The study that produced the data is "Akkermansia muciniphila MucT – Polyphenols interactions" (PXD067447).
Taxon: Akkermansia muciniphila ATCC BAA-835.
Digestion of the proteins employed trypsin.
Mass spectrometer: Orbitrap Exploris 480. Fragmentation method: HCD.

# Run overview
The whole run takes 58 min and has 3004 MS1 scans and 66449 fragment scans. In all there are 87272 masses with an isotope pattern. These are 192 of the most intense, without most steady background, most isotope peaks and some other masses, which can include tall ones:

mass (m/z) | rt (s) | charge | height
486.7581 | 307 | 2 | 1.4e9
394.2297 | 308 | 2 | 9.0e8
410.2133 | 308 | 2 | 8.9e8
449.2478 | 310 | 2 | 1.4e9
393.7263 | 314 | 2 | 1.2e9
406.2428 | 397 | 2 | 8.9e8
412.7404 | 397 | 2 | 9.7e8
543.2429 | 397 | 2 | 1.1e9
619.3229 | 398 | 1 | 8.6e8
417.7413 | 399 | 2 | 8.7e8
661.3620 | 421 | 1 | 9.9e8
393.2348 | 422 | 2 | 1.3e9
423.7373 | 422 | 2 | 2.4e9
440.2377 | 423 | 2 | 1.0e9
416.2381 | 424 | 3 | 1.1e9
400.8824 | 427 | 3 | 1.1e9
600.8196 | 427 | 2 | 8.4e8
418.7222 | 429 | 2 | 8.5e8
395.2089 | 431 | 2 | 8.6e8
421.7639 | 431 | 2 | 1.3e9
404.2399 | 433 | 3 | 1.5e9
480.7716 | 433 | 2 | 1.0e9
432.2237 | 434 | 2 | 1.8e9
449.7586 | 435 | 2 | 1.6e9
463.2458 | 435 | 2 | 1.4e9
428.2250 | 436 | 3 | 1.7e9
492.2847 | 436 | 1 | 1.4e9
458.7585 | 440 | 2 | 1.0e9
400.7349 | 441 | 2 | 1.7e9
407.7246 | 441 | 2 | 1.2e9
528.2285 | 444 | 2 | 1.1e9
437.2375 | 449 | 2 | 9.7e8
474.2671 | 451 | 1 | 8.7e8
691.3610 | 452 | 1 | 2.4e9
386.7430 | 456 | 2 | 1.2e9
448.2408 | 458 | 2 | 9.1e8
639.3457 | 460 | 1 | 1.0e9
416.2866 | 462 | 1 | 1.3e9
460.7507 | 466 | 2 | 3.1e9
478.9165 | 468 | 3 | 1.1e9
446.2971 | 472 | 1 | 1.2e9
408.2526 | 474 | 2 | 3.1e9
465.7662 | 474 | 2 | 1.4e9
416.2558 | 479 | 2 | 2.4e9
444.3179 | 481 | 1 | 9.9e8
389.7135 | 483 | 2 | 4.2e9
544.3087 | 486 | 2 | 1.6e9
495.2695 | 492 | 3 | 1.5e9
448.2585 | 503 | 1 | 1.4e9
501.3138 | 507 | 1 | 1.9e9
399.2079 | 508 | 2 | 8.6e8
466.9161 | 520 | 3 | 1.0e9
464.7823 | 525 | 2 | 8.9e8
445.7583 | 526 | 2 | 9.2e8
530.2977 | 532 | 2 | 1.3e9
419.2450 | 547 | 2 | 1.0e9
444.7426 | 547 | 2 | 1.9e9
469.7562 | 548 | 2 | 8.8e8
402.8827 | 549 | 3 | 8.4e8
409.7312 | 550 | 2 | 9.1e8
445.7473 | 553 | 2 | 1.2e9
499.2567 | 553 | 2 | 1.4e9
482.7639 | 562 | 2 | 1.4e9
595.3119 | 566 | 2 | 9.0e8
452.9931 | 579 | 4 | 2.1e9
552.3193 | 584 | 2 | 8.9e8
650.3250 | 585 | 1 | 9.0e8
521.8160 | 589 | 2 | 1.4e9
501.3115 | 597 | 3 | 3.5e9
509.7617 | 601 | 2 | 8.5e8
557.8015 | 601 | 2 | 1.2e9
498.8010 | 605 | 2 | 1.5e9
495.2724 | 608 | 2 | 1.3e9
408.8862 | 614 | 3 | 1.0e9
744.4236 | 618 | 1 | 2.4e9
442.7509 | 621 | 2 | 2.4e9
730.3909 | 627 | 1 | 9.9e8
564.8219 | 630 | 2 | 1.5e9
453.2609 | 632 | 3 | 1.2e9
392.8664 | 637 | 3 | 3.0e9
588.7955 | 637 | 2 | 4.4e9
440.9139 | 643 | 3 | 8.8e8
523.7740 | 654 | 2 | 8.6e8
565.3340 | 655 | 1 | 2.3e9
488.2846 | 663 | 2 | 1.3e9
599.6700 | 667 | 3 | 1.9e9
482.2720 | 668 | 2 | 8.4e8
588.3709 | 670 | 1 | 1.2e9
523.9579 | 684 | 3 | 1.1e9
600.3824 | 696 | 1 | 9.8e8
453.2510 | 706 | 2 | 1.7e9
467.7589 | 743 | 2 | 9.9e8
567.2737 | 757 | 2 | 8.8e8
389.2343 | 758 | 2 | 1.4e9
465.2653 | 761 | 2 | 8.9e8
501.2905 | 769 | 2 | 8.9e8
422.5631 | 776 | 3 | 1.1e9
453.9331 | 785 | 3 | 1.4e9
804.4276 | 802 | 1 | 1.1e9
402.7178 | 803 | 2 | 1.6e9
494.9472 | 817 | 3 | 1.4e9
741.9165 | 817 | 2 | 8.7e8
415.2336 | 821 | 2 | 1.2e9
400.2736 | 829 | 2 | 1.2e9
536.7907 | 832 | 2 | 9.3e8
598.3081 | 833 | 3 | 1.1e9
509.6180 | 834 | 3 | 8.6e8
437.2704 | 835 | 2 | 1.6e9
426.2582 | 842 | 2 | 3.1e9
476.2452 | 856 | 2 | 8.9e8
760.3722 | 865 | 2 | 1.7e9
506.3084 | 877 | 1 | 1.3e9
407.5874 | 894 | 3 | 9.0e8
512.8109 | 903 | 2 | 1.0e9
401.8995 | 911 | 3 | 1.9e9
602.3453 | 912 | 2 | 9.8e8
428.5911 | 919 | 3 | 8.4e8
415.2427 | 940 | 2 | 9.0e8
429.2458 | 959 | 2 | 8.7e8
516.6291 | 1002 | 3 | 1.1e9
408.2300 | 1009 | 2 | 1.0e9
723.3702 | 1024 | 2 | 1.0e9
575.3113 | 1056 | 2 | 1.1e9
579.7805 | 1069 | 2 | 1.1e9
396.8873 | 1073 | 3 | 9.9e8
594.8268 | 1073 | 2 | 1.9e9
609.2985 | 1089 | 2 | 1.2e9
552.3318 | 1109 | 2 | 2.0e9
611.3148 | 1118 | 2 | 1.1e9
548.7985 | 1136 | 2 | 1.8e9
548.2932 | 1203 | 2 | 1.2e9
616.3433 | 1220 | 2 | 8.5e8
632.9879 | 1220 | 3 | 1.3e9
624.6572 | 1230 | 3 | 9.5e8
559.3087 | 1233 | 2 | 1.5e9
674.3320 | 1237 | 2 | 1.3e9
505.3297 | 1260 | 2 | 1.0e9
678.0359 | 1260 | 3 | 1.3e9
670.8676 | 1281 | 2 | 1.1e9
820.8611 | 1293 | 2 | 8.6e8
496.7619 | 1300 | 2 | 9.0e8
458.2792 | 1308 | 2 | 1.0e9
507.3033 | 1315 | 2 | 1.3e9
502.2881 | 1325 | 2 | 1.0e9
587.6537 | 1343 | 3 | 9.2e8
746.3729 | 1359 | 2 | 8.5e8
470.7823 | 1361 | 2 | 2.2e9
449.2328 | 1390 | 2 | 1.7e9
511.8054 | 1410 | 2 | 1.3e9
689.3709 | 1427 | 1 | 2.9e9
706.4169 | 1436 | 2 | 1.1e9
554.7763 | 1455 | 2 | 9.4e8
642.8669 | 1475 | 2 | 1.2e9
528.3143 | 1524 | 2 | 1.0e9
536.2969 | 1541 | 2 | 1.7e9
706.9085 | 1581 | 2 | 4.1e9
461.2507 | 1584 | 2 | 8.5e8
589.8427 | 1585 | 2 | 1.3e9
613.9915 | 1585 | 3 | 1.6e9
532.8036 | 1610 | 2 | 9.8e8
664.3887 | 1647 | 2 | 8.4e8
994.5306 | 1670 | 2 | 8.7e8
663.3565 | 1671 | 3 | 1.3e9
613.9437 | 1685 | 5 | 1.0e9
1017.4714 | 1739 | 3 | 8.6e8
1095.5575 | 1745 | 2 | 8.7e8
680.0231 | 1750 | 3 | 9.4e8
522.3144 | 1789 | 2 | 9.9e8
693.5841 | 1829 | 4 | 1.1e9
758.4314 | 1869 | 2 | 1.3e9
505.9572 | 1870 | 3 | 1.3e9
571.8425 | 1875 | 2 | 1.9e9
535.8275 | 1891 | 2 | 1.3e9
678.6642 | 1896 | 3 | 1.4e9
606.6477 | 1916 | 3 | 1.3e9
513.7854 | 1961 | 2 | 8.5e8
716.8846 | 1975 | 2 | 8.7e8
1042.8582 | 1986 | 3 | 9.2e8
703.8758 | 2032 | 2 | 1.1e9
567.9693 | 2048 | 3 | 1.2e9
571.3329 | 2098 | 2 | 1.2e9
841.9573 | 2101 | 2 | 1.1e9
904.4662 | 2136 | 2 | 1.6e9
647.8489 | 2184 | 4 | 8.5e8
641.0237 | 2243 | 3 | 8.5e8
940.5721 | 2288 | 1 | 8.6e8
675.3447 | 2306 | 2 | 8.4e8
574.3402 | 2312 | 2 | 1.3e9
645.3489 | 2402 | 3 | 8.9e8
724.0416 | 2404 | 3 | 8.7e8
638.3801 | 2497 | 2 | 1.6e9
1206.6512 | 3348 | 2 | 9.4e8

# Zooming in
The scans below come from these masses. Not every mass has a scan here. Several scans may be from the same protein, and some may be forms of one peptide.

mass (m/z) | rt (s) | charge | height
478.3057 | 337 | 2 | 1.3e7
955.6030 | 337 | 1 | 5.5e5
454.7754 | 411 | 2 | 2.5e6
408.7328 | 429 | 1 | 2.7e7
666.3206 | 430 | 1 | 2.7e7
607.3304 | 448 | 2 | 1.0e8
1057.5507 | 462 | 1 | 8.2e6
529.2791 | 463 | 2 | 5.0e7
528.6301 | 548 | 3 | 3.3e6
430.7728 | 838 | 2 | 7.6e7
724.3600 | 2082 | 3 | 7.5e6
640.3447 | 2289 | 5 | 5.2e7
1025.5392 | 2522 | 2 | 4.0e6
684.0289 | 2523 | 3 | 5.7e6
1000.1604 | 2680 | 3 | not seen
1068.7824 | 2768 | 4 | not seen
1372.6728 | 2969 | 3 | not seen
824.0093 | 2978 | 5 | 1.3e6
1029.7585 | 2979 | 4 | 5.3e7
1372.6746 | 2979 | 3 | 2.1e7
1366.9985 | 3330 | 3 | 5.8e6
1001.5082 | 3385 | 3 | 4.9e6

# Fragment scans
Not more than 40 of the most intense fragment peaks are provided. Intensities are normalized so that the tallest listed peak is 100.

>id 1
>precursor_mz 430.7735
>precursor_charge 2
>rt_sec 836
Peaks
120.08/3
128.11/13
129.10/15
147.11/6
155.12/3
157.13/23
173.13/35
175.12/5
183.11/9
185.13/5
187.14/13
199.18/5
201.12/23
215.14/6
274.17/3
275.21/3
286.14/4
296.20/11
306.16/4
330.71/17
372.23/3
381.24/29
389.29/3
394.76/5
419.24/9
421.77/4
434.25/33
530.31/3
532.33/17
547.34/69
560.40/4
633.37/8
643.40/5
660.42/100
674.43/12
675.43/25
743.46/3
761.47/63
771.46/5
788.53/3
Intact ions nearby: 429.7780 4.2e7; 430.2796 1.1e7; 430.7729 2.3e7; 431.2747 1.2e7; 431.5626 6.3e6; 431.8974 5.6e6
Top hit: VTLIMRK (0.99)
Fragment matches: 129.10 -> y(1)-H2O, 147.11 -> y(1), 173.13 -> a(2), 183.11 -> b(2)-H2O, 187.14 -> internal TL-CO, 201.12 -> b(2), 215.14 -> internal TL, 274.17 -> y(4)++, 296.20 -> b(3)-H2O, 330.71 -> y(5)++, 372.23 -> y(6)-H2O++, 381.24 -> y(6)++, 421.77 -> precursor-H2O++, 434.25 -> y(3), 530.31 -> y(4)-NH3, 547.34 -> y(4), 643.40 -> y(5)-NH3, 660.42 -> y(5), 743.46 -> y(6)-H2O, 761.47 -> y(6)

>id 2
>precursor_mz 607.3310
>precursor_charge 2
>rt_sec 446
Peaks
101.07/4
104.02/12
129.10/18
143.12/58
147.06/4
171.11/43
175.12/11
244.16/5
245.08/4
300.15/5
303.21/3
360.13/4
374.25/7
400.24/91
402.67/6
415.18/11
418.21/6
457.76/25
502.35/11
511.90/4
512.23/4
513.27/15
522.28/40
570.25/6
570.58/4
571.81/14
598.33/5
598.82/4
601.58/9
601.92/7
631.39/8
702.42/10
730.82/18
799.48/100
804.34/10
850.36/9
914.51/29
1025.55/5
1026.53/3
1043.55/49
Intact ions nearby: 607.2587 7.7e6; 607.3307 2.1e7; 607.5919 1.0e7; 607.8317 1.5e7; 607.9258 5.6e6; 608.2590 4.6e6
Top hit: AVEDPAEKAKR (0.99)
Fragment matches: 143.12 -> a(2), 171.11 -> b(2), 175.12 -> y(1), 245.08 -> internal ED, 300.15 -> b(3), 303.21 -> y(2), 374.25 -> y(3), 400.24 -> y(7)++, 415.18 -> b(4), 457.76 -> y(8)++, 502.35 -> y(4), 512.23 -> b(5), 513.27 -> y(9)-H2O++, 522.28 -> y(9)++, 571.81 -> y(10)++, 598.82 -> precursor-NH3++, 631.39 -> y(5), 702.42 -> y(6), 799.48 -> y(7), 914.51 -> y(8), 1025.55 -> y(9)-H2O, 1026.53 -> y(9)-NH3, 1043.55 -> y(9)

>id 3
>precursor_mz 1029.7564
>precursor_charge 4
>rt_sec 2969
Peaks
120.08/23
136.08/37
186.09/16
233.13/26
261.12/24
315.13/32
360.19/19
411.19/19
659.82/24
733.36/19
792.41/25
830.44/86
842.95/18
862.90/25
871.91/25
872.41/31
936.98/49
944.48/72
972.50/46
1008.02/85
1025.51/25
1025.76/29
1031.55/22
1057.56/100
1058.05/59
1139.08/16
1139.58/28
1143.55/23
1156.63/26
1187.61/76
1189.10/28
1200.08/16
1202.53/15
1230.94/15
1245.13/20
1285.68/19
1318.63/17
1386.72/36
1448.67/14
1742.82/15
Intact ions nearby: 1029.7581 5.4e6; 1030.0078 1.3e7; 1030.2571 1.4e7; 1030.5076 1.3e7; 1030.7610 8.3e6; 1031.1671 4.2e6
Top hit: QGELLEEYREAFYNPYVAAGMGQITEVINPEETRAK (0.90)
Fragment matches: 120.08 -> immonium F, 136.08 -> immonium Y, 186.09 -> b(2), 233.13 -> internal PY-CO, 261.12 -> internal PY, 315.13 -> b(3), 360.19 -> internal PYV, 411.19 -> b(4)-NH3, 659.82 -> b(11)++, 733.36 -> b(12)++, 830.44 -> y(7), 842.95 -> y(15)++, 862.90 -> b(14)-H2O++, 871.91 -> b(14)++, 872.41 -> b(14)++ 13C, 936.98 -> y(17)++, 944.48 -> y(8), 972.50 -> y(18)++, 1008.02 -> y(19)++, 1025.51 -> precursor-NH3++++, 1025.76 -> precursor-NH3++++ 13C, 1057.56 -> y(9), 1139.08 -> y(21)++, 1139.58 -> y(21)++ 13C, 1156.63 -> y(10), 1187.61 -> y(22)++, 1285.68 -> y(11), 1318.63 -> b(11), 1386.72 -> y(12), 1448.67 -> b(12)-NH3, 1742.82 -> b(14)

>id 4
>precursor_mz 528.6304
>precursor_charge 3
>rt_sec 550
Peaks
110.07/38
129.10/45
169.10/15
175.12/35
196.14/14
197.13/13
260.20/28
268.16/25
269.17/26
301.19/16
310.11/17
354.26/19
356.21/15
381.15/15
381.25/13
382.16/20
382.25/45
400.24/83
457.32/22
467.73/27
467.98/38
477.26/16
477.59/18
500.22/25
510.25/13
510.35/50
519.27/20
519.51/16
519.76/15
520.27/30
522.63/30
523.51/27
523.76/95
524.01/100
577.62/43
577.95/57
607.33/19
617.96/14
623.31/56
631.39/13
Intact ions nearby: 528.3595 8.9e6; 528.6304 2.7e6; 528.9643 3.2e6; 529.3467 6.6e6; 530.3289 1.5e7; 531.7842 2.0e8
Against scan 2, the neutral mass is about 370.22 Da heavier. Recurring here: scan 2's y(1), y(5) and y(7)++.
Top hit: ELKAVEDPAEKAKR (0.90)
Fragment matches: 175.12 -> y(1), 400.24 -> y(7)++, 477.26 -> b(9)++, 522.63 -> precursor-H2O+++, 607.33 -> y(11)++, 631.39 -> y(5)

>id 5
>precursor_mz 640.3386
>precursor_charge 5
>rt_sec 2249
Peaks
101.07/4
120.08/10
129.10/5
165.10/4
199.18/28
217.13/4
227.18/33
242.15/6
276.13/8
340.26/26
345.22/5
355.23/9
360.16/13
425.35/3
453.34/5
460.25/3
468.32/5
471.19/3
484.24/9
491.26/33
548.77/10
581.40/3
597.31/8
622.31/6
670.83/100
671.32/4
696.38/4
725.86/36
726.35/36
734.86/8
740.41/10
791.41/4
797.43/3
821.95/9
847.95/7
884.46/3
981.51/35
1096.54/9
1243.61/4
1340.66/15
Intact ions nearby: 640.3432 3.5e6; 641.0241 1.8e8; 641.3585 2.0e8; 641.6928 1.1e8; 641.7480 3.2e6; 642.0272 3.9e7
Top hit: unassigned
Several fragments fit a peptide of similar m/z: LILIQPFDPSTVHDIGR [z=3] - 227.18 -> b(2), 340.26 -> b(3), 345.22 -> y(3), 453.34 -> b(4), 460.25 -> y(4), 581.40 -> b(5), 597.31 -> y(5), 696.38 -> y(6), 797.43 -> y(7), 884.46 -> y(8), 981.51 -> y(9), 1096.54 -> y(10), 1243.61 -> y(11), 1340.66 -> y(12)

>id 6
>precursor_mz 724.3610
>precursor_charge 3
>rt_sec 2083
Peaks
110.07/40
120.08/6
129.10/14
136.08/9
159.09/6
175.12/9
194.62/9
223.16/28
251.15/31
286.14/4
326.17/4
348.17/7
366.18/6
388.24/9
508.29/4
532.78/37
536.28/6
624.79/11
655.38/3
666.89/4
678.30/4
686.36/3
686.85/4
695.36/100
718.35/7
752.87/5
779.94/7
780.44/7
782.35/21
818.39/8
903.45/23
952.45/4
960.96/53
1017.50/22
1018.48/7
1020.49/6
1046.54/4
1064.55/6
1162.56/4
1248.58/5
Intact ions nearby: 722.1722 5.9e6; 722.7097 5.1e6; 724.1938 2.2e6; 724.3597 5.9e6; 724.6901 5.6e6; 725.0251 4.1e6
Top hit: HLDGLMDPLDGYVEIDGRR (0.99)
Fragment matches: 110.07 -> immonium H, 136.08 -> immonium Y, 175.12 -> y(1), 194.62 -> y(3)++, 223.16 -> a(2), 251.15 -> b(2), 286.14 -> internal LDG, 326.17 -> internal DPL, 348.17 -> b(3)-H2O, 366.18 -> b(3), 388.24 -> y(3), 508.29 -> a(5), 532.78 -> y(9)++, 536.28 -> b(5), 686.36 -> y(12)-H2O++, 686.85 -> y(12)-NH3++, 695.36 -> y(12)++, 718.35 -> precursor-H2O+++, 752.87 -> y(13)++, 782.35 -> b(7), 818.39 -> y(14)++, 903.45 -> y(16)++, 952.45 -> y(17)-NH3++, 960.96 -> y(17)++, 1017.50 -> y(18)++, 1046.54 -> y(9)-H2O, 1064.55 -> y(9)

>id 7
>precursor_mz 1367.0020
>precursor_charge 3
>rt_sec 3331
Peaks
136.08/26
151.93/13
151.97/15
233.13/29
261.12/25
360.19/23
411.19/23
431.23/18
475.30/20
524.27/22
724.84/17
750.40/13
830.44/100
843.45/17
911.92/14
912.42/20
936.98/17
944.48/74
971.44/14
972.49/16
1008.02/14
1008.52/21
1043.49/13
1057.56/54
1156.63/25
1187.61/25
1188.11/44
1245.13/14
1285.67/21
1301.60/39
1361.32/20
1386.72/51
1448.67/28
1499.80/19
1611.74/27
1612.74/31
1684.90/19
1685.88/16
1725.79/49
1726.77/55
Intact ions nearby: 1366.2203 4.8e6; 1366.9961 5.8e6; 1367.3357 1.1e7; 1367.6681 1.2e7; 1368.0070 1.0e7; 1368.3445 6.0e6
Against scan 3, this peptide measures about 17.01 Da lighter. The peaks in common include that scan's y(9), y(10), y(11), y(12), y(17)++, y(18)++, y(19)++ and y(22)++. Shifted by that mass, divided by the ion's charge: scan 3's b(11) to 1301.60, b(12)++ to 724.84, b(14) to 1725.79.
Top hit: [-17.0265]-QGELLEEYREAFYNPYVAAGMGQITEVINPEETRAK (0.99)
Fragment matches: 136.08 -> immonium Y, 233.13 -> internal PY-CO, 261.12 -> internal PY, 360.19 -> internal PYV, 411.19 -> b(4), 431.23 -> internal PYVA, 475.30 -> y(4), 524.27 -> b(5), 724.84 -> b(12)++, 750.40 -> y(13)++, 830.44 -> y(7), 911.92 -> b(15)++, 912.42 -> b(15)++ 13C, 936.98 -> y(17)++, 944.48 -> y(8), 972.49 -> y(18)++, 1008.02 -> y(19)++, 1008.52 -> y(19)++ 13C, 1057.56 -> y(9), 1156.63 -> y(10), 1187.61 -> y(22)++, 1188.11 -> y(22)++ 13C, 1285.67 -> y(11), 1301.60 -> b(11), 1361.32 -> precursor-NH3+++, 1386.72 -> y(12), 1448.67 -> b(12), 1499.80 -> y(13), 1611.74 -> b(13), 1612.74 -> b(13) 13C, 1684.90 -> y(15), 1725.79 -> b(14)

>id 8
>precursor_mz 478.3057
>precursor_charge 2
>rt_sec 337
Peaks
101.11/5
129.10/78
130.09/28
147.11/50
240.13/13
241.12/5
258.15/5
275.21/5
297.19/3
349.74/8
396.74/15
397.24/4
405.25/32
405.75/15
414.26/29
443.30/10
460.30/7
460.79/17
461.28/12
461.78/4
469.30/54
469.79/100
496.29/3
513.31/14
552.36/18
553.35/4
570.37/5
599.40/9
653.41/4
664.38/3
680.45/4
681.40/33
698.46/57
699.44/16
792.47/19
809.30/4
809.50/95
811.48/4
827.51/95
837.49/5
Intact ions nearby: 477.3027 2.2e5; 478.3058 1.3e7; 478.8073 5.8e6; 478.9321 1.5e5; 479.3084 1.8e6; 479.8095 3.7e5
Top hit: KEVRPAKK (0.99)
Fragment matches: 101.11 -> a(1), 129.10 -> y(1)-H2O, 130.09 -> y(1)-NH3, 147.11 -> y(1), 240.13 -> b(2)-H2O, 241.12 -> b(2)-NH3, 258.15 -> b(2), 275.21 -> y(2), 297.19 -> internal PAK, 349.74 -> y(6)++, 396.74 -> b(7)-NH3++, 405.25 -> b(7)++, 405.75 -> y(7)-NH3++, 414.26 -> y(7)++, 443.30 -> y(4), 469.30 -> precursor-H2O++, 469.79 -> precursor-NH3++, 496.29 -> b(4)-NH3, 513.31 -> b(4), 599.40 -> y(5), 653.41 -> a(6), 664.38 -> b(6)-NH3, 681.40 -> b(6), 698.46 -> y(6), 792.47 -> b(7)-NH3, 809.50 -> b(7), 827.51 -> y(7)

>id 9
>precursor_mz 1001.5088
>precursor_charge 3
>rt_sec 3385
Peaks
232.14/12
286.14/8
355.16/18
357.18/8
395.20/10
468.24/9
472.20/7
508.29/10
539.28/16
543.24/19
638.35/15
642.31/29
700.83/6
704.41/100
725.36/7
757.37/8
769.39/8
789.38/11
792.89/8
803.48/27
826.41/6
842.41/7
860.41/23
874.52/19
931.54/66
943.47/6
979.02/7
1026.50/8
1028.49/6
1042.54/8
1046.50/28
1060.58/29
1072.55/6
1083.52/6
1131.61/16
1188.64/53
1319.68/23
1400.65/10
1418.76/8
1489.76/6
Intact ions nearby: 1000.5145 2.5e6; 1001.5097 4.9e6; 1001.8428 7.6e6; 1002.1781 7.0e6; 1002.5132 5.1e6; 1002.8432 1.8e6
Top hit: DLGADAVFAWPGAEIAVMGAEGAVPVLYGR (0.99)
Fragment matches: 232.14 -> y(2), 286.14 -> b(3), 355.16 -> internal PGAE, 357.18 -> b(4), 395.20 -> y(3), 468.24 -> internal PGAEI, 472.20 -> b(5), 508.29 -> y(4), 539.28 -> internal PGAEIA, 543.24 -> b(6), 642.31 -> b(7), 704.41 -> y(6), 789.38 -> b(8), 803.48 -> y(7), 842.41 -> b(9)-H2O, 860.41 -> b(9), 874.52 -> y(8), 931.54 -> y(9), 979.02 -> y(20)++, 1028.49 -> b(10)-H2O, 1046.50 -> b(10), 1060.58 -> y(10), 1131.61 -> y(11), 1188.64 -> y(12), 1319.68 -> y(13), 1400.65 -> b(14)

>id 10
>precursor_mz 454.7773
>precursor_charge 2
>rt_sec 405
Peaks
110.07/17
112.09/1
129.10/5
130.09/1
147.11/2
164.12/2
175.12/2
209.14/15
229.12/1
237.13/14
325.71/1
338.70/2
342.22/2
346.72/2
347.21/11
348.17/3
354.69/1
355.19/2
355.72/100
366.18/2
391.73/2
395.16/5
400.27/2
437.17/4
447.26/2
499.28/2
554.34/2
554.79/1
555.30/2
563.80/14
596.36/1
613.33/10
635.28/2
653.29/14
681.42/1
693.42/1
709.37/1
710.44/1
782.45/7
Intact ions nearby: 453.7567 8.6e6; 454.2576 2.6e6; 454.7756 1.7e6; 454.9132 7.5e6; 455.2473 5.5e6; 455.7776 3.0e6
Top hit: GGIIRHGAK (0.90)
Fragment matches: 110.07 -> immonium H, 112.09 -> immonium R-NH3, 129.10 -> y(1)-H2O, 130.09 -> y(1)-NH3, 147.11 -> y(1), 681.42 -> y(6)
Apparently also in the isolation window: HVEATDPGRKPR [z=3] - 175.12 -> y(1), 237.13 -> b(2), 366.18 -> b(3), 400.27 -> y(3), 653.29 -> b(6), 710.44 -> y(6)

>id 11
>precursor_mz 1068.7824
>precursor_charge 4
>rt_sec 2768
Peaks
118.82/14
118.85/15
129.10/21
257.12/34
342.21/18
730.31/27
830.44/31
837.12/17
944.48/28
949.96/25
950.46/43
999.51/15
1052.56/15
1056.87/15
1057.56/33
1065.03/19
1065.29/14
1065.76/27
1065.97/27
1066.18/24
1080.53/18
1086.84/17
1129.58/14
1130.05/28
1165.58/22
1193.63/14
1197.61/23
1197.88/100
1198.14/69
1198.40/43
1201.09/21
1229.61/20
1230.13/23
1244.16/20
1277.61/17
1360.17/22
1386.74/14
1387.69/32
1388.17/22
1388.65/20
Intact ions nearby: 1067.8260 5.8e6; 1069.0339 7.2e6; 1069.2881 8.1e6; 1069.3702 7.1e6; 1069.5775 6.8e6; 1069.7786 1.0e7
Compared with scan 3, this peptide measures about 156.10 Da heavier. The peaks in common include that scan's y(7), y(8), y(9) and y(12). Shifted by that mass, divided by the ion's charge: scan 3's b(14)++ to 949.96 (b(15)++ here).
Top hit: RQGELLEEYREAFYNPYVAAGMGQITEVINPEETRAK (0.60)
Fragment matches: 129.10 -> y(1)-H2O, 830.44 -> y(7), 944.48 -> y(8), 949.96 -> b(15)++, 950.46 -> b(15)++ 13C, 999.51 -> y(19)-NH3++, 1057.56 -> y(9), 1386.74 -> y(12)

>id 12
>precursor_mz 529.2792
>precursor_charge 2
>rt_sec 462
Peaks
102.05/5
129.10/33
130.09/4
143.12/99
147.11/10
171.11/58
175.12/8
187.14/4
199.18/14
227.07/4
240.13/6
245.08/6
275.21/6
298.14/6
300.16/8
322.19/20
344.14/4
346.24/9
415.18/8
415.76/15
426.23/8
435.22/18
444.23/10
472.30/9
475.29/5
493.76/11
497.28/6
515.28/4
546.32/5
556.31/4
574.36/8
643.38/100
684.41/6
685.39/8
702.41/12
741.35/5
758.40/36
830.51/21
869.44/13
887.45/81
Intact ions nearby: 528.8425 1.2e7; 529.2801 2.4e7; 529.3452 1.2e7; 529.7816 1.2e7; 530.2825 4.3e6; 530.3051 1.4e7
Against scan 2, this peptide measures about 156.10 Da lighter. Recurring here: that scan's b(2), b(3) and b(4). Shifted by that mass: that scan's y(2) to 147.11 (y(1) here), y(4) to 346.24 (y(3) here), y(5) to 475.29 (y(4) here), y(6) to 546.32 (y(5) here), y(7) to 643.38 (y(6) here).
Top hit: AVEDPAEKAK (0.99)
Fragment matches: 102.05 -> immonium E, 129.10 -> y(1)-H2O, 130.09 -> y(1)-NH3, 143.12 -> a(2), 147.11 -> y(1), 171.11 -> b(2), 227.07 -> internal ED-H2O, 245.08 -> internal ED, 298.14 -> internal PAE, 300.16 -> b(3), 322.19 -> y(6)++, 344.14 -> internal VED, 346.24 -> y(3), 415.18 -> b(4), 426.23 -> internal PAEK, 435.22 -> y(8)-H2O++, 444.23 -> y(8)++, 475.29 -> y(4), 493.76 -> y(9)++, 497.28 -> internal PAEKA, 546.32 -> y(5), 643.38 -> y(6), 758.40 -> y(7), 869.44 -> y(8)-H2O, 887.45 -> y(8)

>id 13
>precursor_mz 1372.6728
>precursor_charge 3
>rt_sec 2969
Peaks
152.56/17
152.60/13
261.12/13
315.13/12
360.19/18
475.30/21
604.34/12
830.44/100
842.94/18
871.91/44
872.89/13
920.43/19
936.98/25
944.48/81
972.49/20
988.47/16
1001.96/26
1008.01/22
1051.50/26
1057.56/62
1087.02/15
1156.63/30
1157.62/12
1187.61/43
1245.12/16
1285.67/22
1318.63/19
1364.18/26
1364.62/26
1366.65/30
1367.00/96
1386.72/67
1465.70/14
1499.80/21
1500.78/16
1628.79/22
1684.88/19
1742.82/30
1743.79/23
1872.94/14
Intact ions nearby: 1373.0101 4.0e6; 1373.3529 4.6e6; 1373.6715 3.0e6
Same neutral mass as scan 3, at another charge and at about the same time. Shared peaks include scan 3's y(10), y(11), y(12), y(15)++, y(17)++, y(18)++, y(19)++ and y(22)++.
Top hit: QGELLEEYREAFYNPYVAAGMGQITEVINPEETRAK (0.99)
Fragment matches: 261.12 -> internal PY, 315.13 -> b(3), 360.19 -> internal PYV, 475.30 -> y(4), 604.34 -> y(5), 830.44 -> y(7), 842.94 -> y(15)++, 871.91 -> b(14)++, 920.43 -> b(15)++, 936.98 -> y(17)++, 944.48 -> y(8), 972.49 -> y(18)++, 1001.96 -> b(16)++, 1008.01 -> y(19)++, 1051.50 -> b(17)++, 1057.56 -> y(9), 1087.02 -> b(18)++, 1156.63 -> y(10), 1187.61 -> y(22)++, 1285.67 -> y(11), 1318.63 -> b(11), 1366.65 -> precursor-H2O+++, 1367.00 -> precursor-NH3+++, 1386.72 -> y(12), 1465.70 -> b(12), 1499.80 -> y(13), 1684.88 -> y(15), 1742.82 -> b(14), 1872.94 -> y(17)

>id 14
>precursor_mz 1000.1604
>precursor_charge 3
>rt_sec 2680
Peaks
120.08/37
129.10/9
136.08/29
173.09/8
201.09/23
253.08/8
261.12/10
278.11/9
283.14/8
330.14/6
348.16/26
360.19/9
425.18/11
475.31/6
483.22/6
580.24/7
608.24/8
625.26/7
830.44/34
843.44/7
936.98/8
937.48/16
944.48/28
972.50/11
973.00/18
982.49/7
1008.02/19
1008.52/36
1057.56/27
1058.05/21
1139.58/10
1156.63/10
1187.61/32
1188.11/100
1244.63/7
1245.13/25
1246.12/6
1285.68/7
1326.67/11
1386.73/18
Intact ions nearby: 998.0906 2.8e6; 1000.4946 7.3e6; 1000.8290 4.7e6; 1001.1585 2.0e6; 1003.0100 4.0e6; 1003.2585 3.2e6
Compared with scan 3, this peptide measures about 1117.54 Da lighter. Recurring here: scan 3's y(9), y(10), y(11), y(12), y(17)++, y(18)++, y(19)++ and y(22)++. Shifted by that mass: scan 3's b(11) to 201.09 (b(2) here).
Top hit: EAFYNPYVAAGMGQITEVINPEETRAK (0.99)
Fragment matches: 120.08 -> immonium F, 129.10 -> y(1)-H2O, 136.08 -> immonium Y, 173.09 -> a(2), 201.09 -> b(2), 261.12 -> internal PY, 278.11 -> internal YN, 330.14 -> b(3)-H2O, 348.16 -> b(3), 360.19 -> internal PYV, 425.18 -> internal FYN, 608.24 -> b(5)-NH3, 625.26 -> b(5), 830.44 -> y(7), 936.98 -> y(17)++, 937.48 -> y(17)++ 13C, 944.48 -> y(8), 972.50 -> y(18)++, 973.00 -> y(18)++ 13C, 1008.02 -> y(19)++, 1008.52 -> y(19)++ 13C, 1057.56 -> y(9), 1156.63 -> y(10), 1187.61 -> y(22)++, 1244.63 -> y(23)++, 1285.68 -> y(11), 1386.73 -> y(12)

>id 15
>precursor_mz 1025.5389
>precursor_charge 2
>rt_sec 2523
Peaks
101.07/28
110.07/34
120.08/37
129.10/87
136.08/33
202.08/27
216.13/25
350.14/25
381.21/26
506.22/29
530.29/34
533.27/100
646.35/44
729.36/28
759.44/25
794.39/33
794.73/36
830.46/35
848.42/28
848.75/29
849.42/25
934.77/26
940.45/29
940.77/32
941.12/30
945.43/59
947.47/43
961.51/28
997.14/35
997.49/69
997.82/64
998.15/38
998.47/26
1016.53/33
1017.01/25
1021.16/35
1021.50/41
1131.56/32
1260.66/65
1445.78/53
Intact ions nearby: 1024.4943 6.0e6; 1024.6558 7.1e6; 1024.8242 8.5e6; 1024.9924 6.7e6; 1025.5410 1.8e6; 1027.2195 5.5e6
Top hit: GVSFDVGKGELMALIGGSGAGK (0.90)
Fragment matches: 120.08 -> immonium F, 129.10 -> a(2), 202.08 -> internal GGS, 216.13 -> a(3), 350.14 -> internal SFD, 506.22 -> b(5), 533.27 -> y(7), 646.35 -> y(8), 759.44 -> y(9), 961.51 -> y(11), 1016.53 -> precursor-H2O++, 1017.01 -> precursor-NH3++, 1260.66 -> y(14), 1445.78 -> y(16)

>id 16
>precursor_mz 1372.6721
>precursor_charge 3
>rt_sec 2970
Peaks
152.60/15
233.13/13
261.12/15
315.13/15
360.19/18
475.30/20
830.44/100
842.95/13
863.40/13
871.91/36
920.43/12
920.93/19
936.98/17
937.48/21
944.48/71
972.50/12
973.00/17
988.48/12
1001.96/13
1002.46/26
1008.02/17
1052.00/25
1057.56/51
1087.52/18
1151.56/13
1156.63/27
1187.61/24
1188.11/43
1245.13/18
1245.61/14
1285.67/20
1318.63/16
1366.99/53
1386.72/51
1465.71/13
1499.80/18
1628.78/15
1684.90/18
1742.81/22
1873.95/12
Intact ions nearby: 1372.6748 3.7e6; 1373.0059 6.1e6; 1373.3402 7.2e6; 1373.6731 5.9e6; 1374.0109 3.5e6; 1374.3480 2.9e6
Same neutral mass as scan 3, at another charge and at about the same time. Recurring here: scan 3's y(10), y(11), y(12), y(15)++, y(17)++, y(18)++, y(19)++ and y(22)++.
Top hit: QGELLEEYREAFYNPYVAAGMGQITEVINPEETRAK (0.99)
Fragment matches: 233.13 -> internal PY-CO, 261.12 -> internal PY, 315.13 -> b(3), 360.19 -> internal PYV, 475.30 -> y(4), 830.44 -> y(7), 842.95 -> y(15)++, 863.40 -> b(14)-NH3++, 871.91 -> b(14)++, 920.43 -> b(15)++, 920.93 -> b(15)++ 13C, 936.98 -> y(17)++, 937.48 -> y(17)++ 13C, 944.48 -> y(8), 972.50 -> y(18)++, 973.00 -> y(18)++ 13C, 1001.96 -> b(16)++, 1002.46 -> b(16)++ 13C, 1008.02 -> y(19)++, 1057.56 -> y(9), 1156.63 -> y(10), 1187.61 -> y(22)++, 1188.11 -> y(22)++ 13C, 1285.67 -> y(11), 1318.63 -> b(11), 1366.99 -> precursor-NH3+++, 1386.72 -> y(12), 1465.71 -> b(12), 1499.80 -> y(13), 1628.78 -> b(13), 1684.90 -> y(15), 1742.81 -> b(14)

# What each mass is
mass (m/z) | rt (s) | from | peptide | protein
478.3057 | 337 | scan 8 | KEVRPAKK | Carboxyl transferase (B2UM96)
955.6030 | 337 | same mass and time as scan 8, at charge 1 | KEVRPAKK | Carboxyl transferase (B2UM96)
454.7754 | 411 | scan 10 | GGIIRHGAK | Carboxyl transferase (B2UM96)
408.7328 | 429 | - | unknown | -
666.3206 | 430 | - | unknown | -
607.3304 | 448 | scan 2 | AVEDPAEKAKR | Carboxyl transferase (B2UM96)
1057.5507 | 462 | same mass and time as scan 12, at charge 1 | AVEDPAEKAK | Carboxyl transferase (B2UM96)
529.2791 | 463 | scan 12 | AVEDPAEKAK | Carboxyl transferase (B2UM96)
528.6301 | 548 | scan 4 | ELKAVEDPAEKAKR | Carboxyl transferase (B2UM96)
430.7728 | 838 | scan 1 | VTLIMRK | Carboxyl transferase (B2UM96)
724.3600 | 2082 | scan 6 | HLDGLMDPLDGYVEIDGRR | ABC transporter related (B2ULW0)
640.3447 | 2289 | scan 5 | unknown | -
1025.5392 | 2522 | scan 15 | GVSFDVGKGELMALIGGSGAGK | ABC transporter related (B2ULW0)
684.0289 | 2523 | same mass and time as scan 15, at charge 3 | GVSFDVGKGELMALIGGSGAGK | ABC transporter related (B2ULW0)
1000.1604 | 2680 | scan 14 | EAFYNPYVAAGMGQITEVINPEETRAK | Carboxyl transferase (B2UM96)
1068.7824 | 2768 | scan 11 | RQGELLEEYREAFYNPYVAAGMGQITEVINPEETRAK (uncertain) | Carboxyl transferase (B2UM96), if the peptide is right
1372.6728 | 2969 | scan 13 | QGELLEEYREAFYNPYVAAGMGQITEVINPEETRAK | Carboxyl transferase (B2UM96)
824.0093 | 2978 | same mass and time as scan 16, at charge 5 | QGELLEEYREAFYNPYVAAGMGQITEVINPEETRAK | Carboxyl transferase (B2UM96)
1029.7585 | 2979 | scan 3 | QGELLEEYREAFYNPYVAAGMGQITEVINPEETRAK | Carboxyl transferase (B2UM96)
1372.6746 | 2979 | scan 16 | QGELLEEYREAFYNPYVAAGMGQITEVINPEETRAK | Carboxyl transferase (B2UM96)
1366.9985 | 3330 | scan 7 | [-17.0265]-QGELLEEYREAFYNPYVAAGMGQITEVINPEETRAK | Carboxyl transferase (B2UM96)
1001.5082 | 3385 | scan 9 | DLGADAVFAWPGAEIAVMGAEGAVPVLYGR | Carboxyl transferase (B2UM96)

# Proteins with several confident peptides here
- Scans 1, 2, 3, 4, 7, 8, 9, 10, 12, 13, 14 and 16: 9 peptides of Carboxyl transferase (Amuc_0201, B2UM96). These scans cover residues 377-385, 398-404, 417-496 and 508-515 of its 521 residues. Scan 11 may belong here too.
- Scans 6 and 15: 2 peptides of ABC transporter related (Amuc_0160, B2ULW0). These scans cover residues 22-43 and 49-67 of its 272 residues.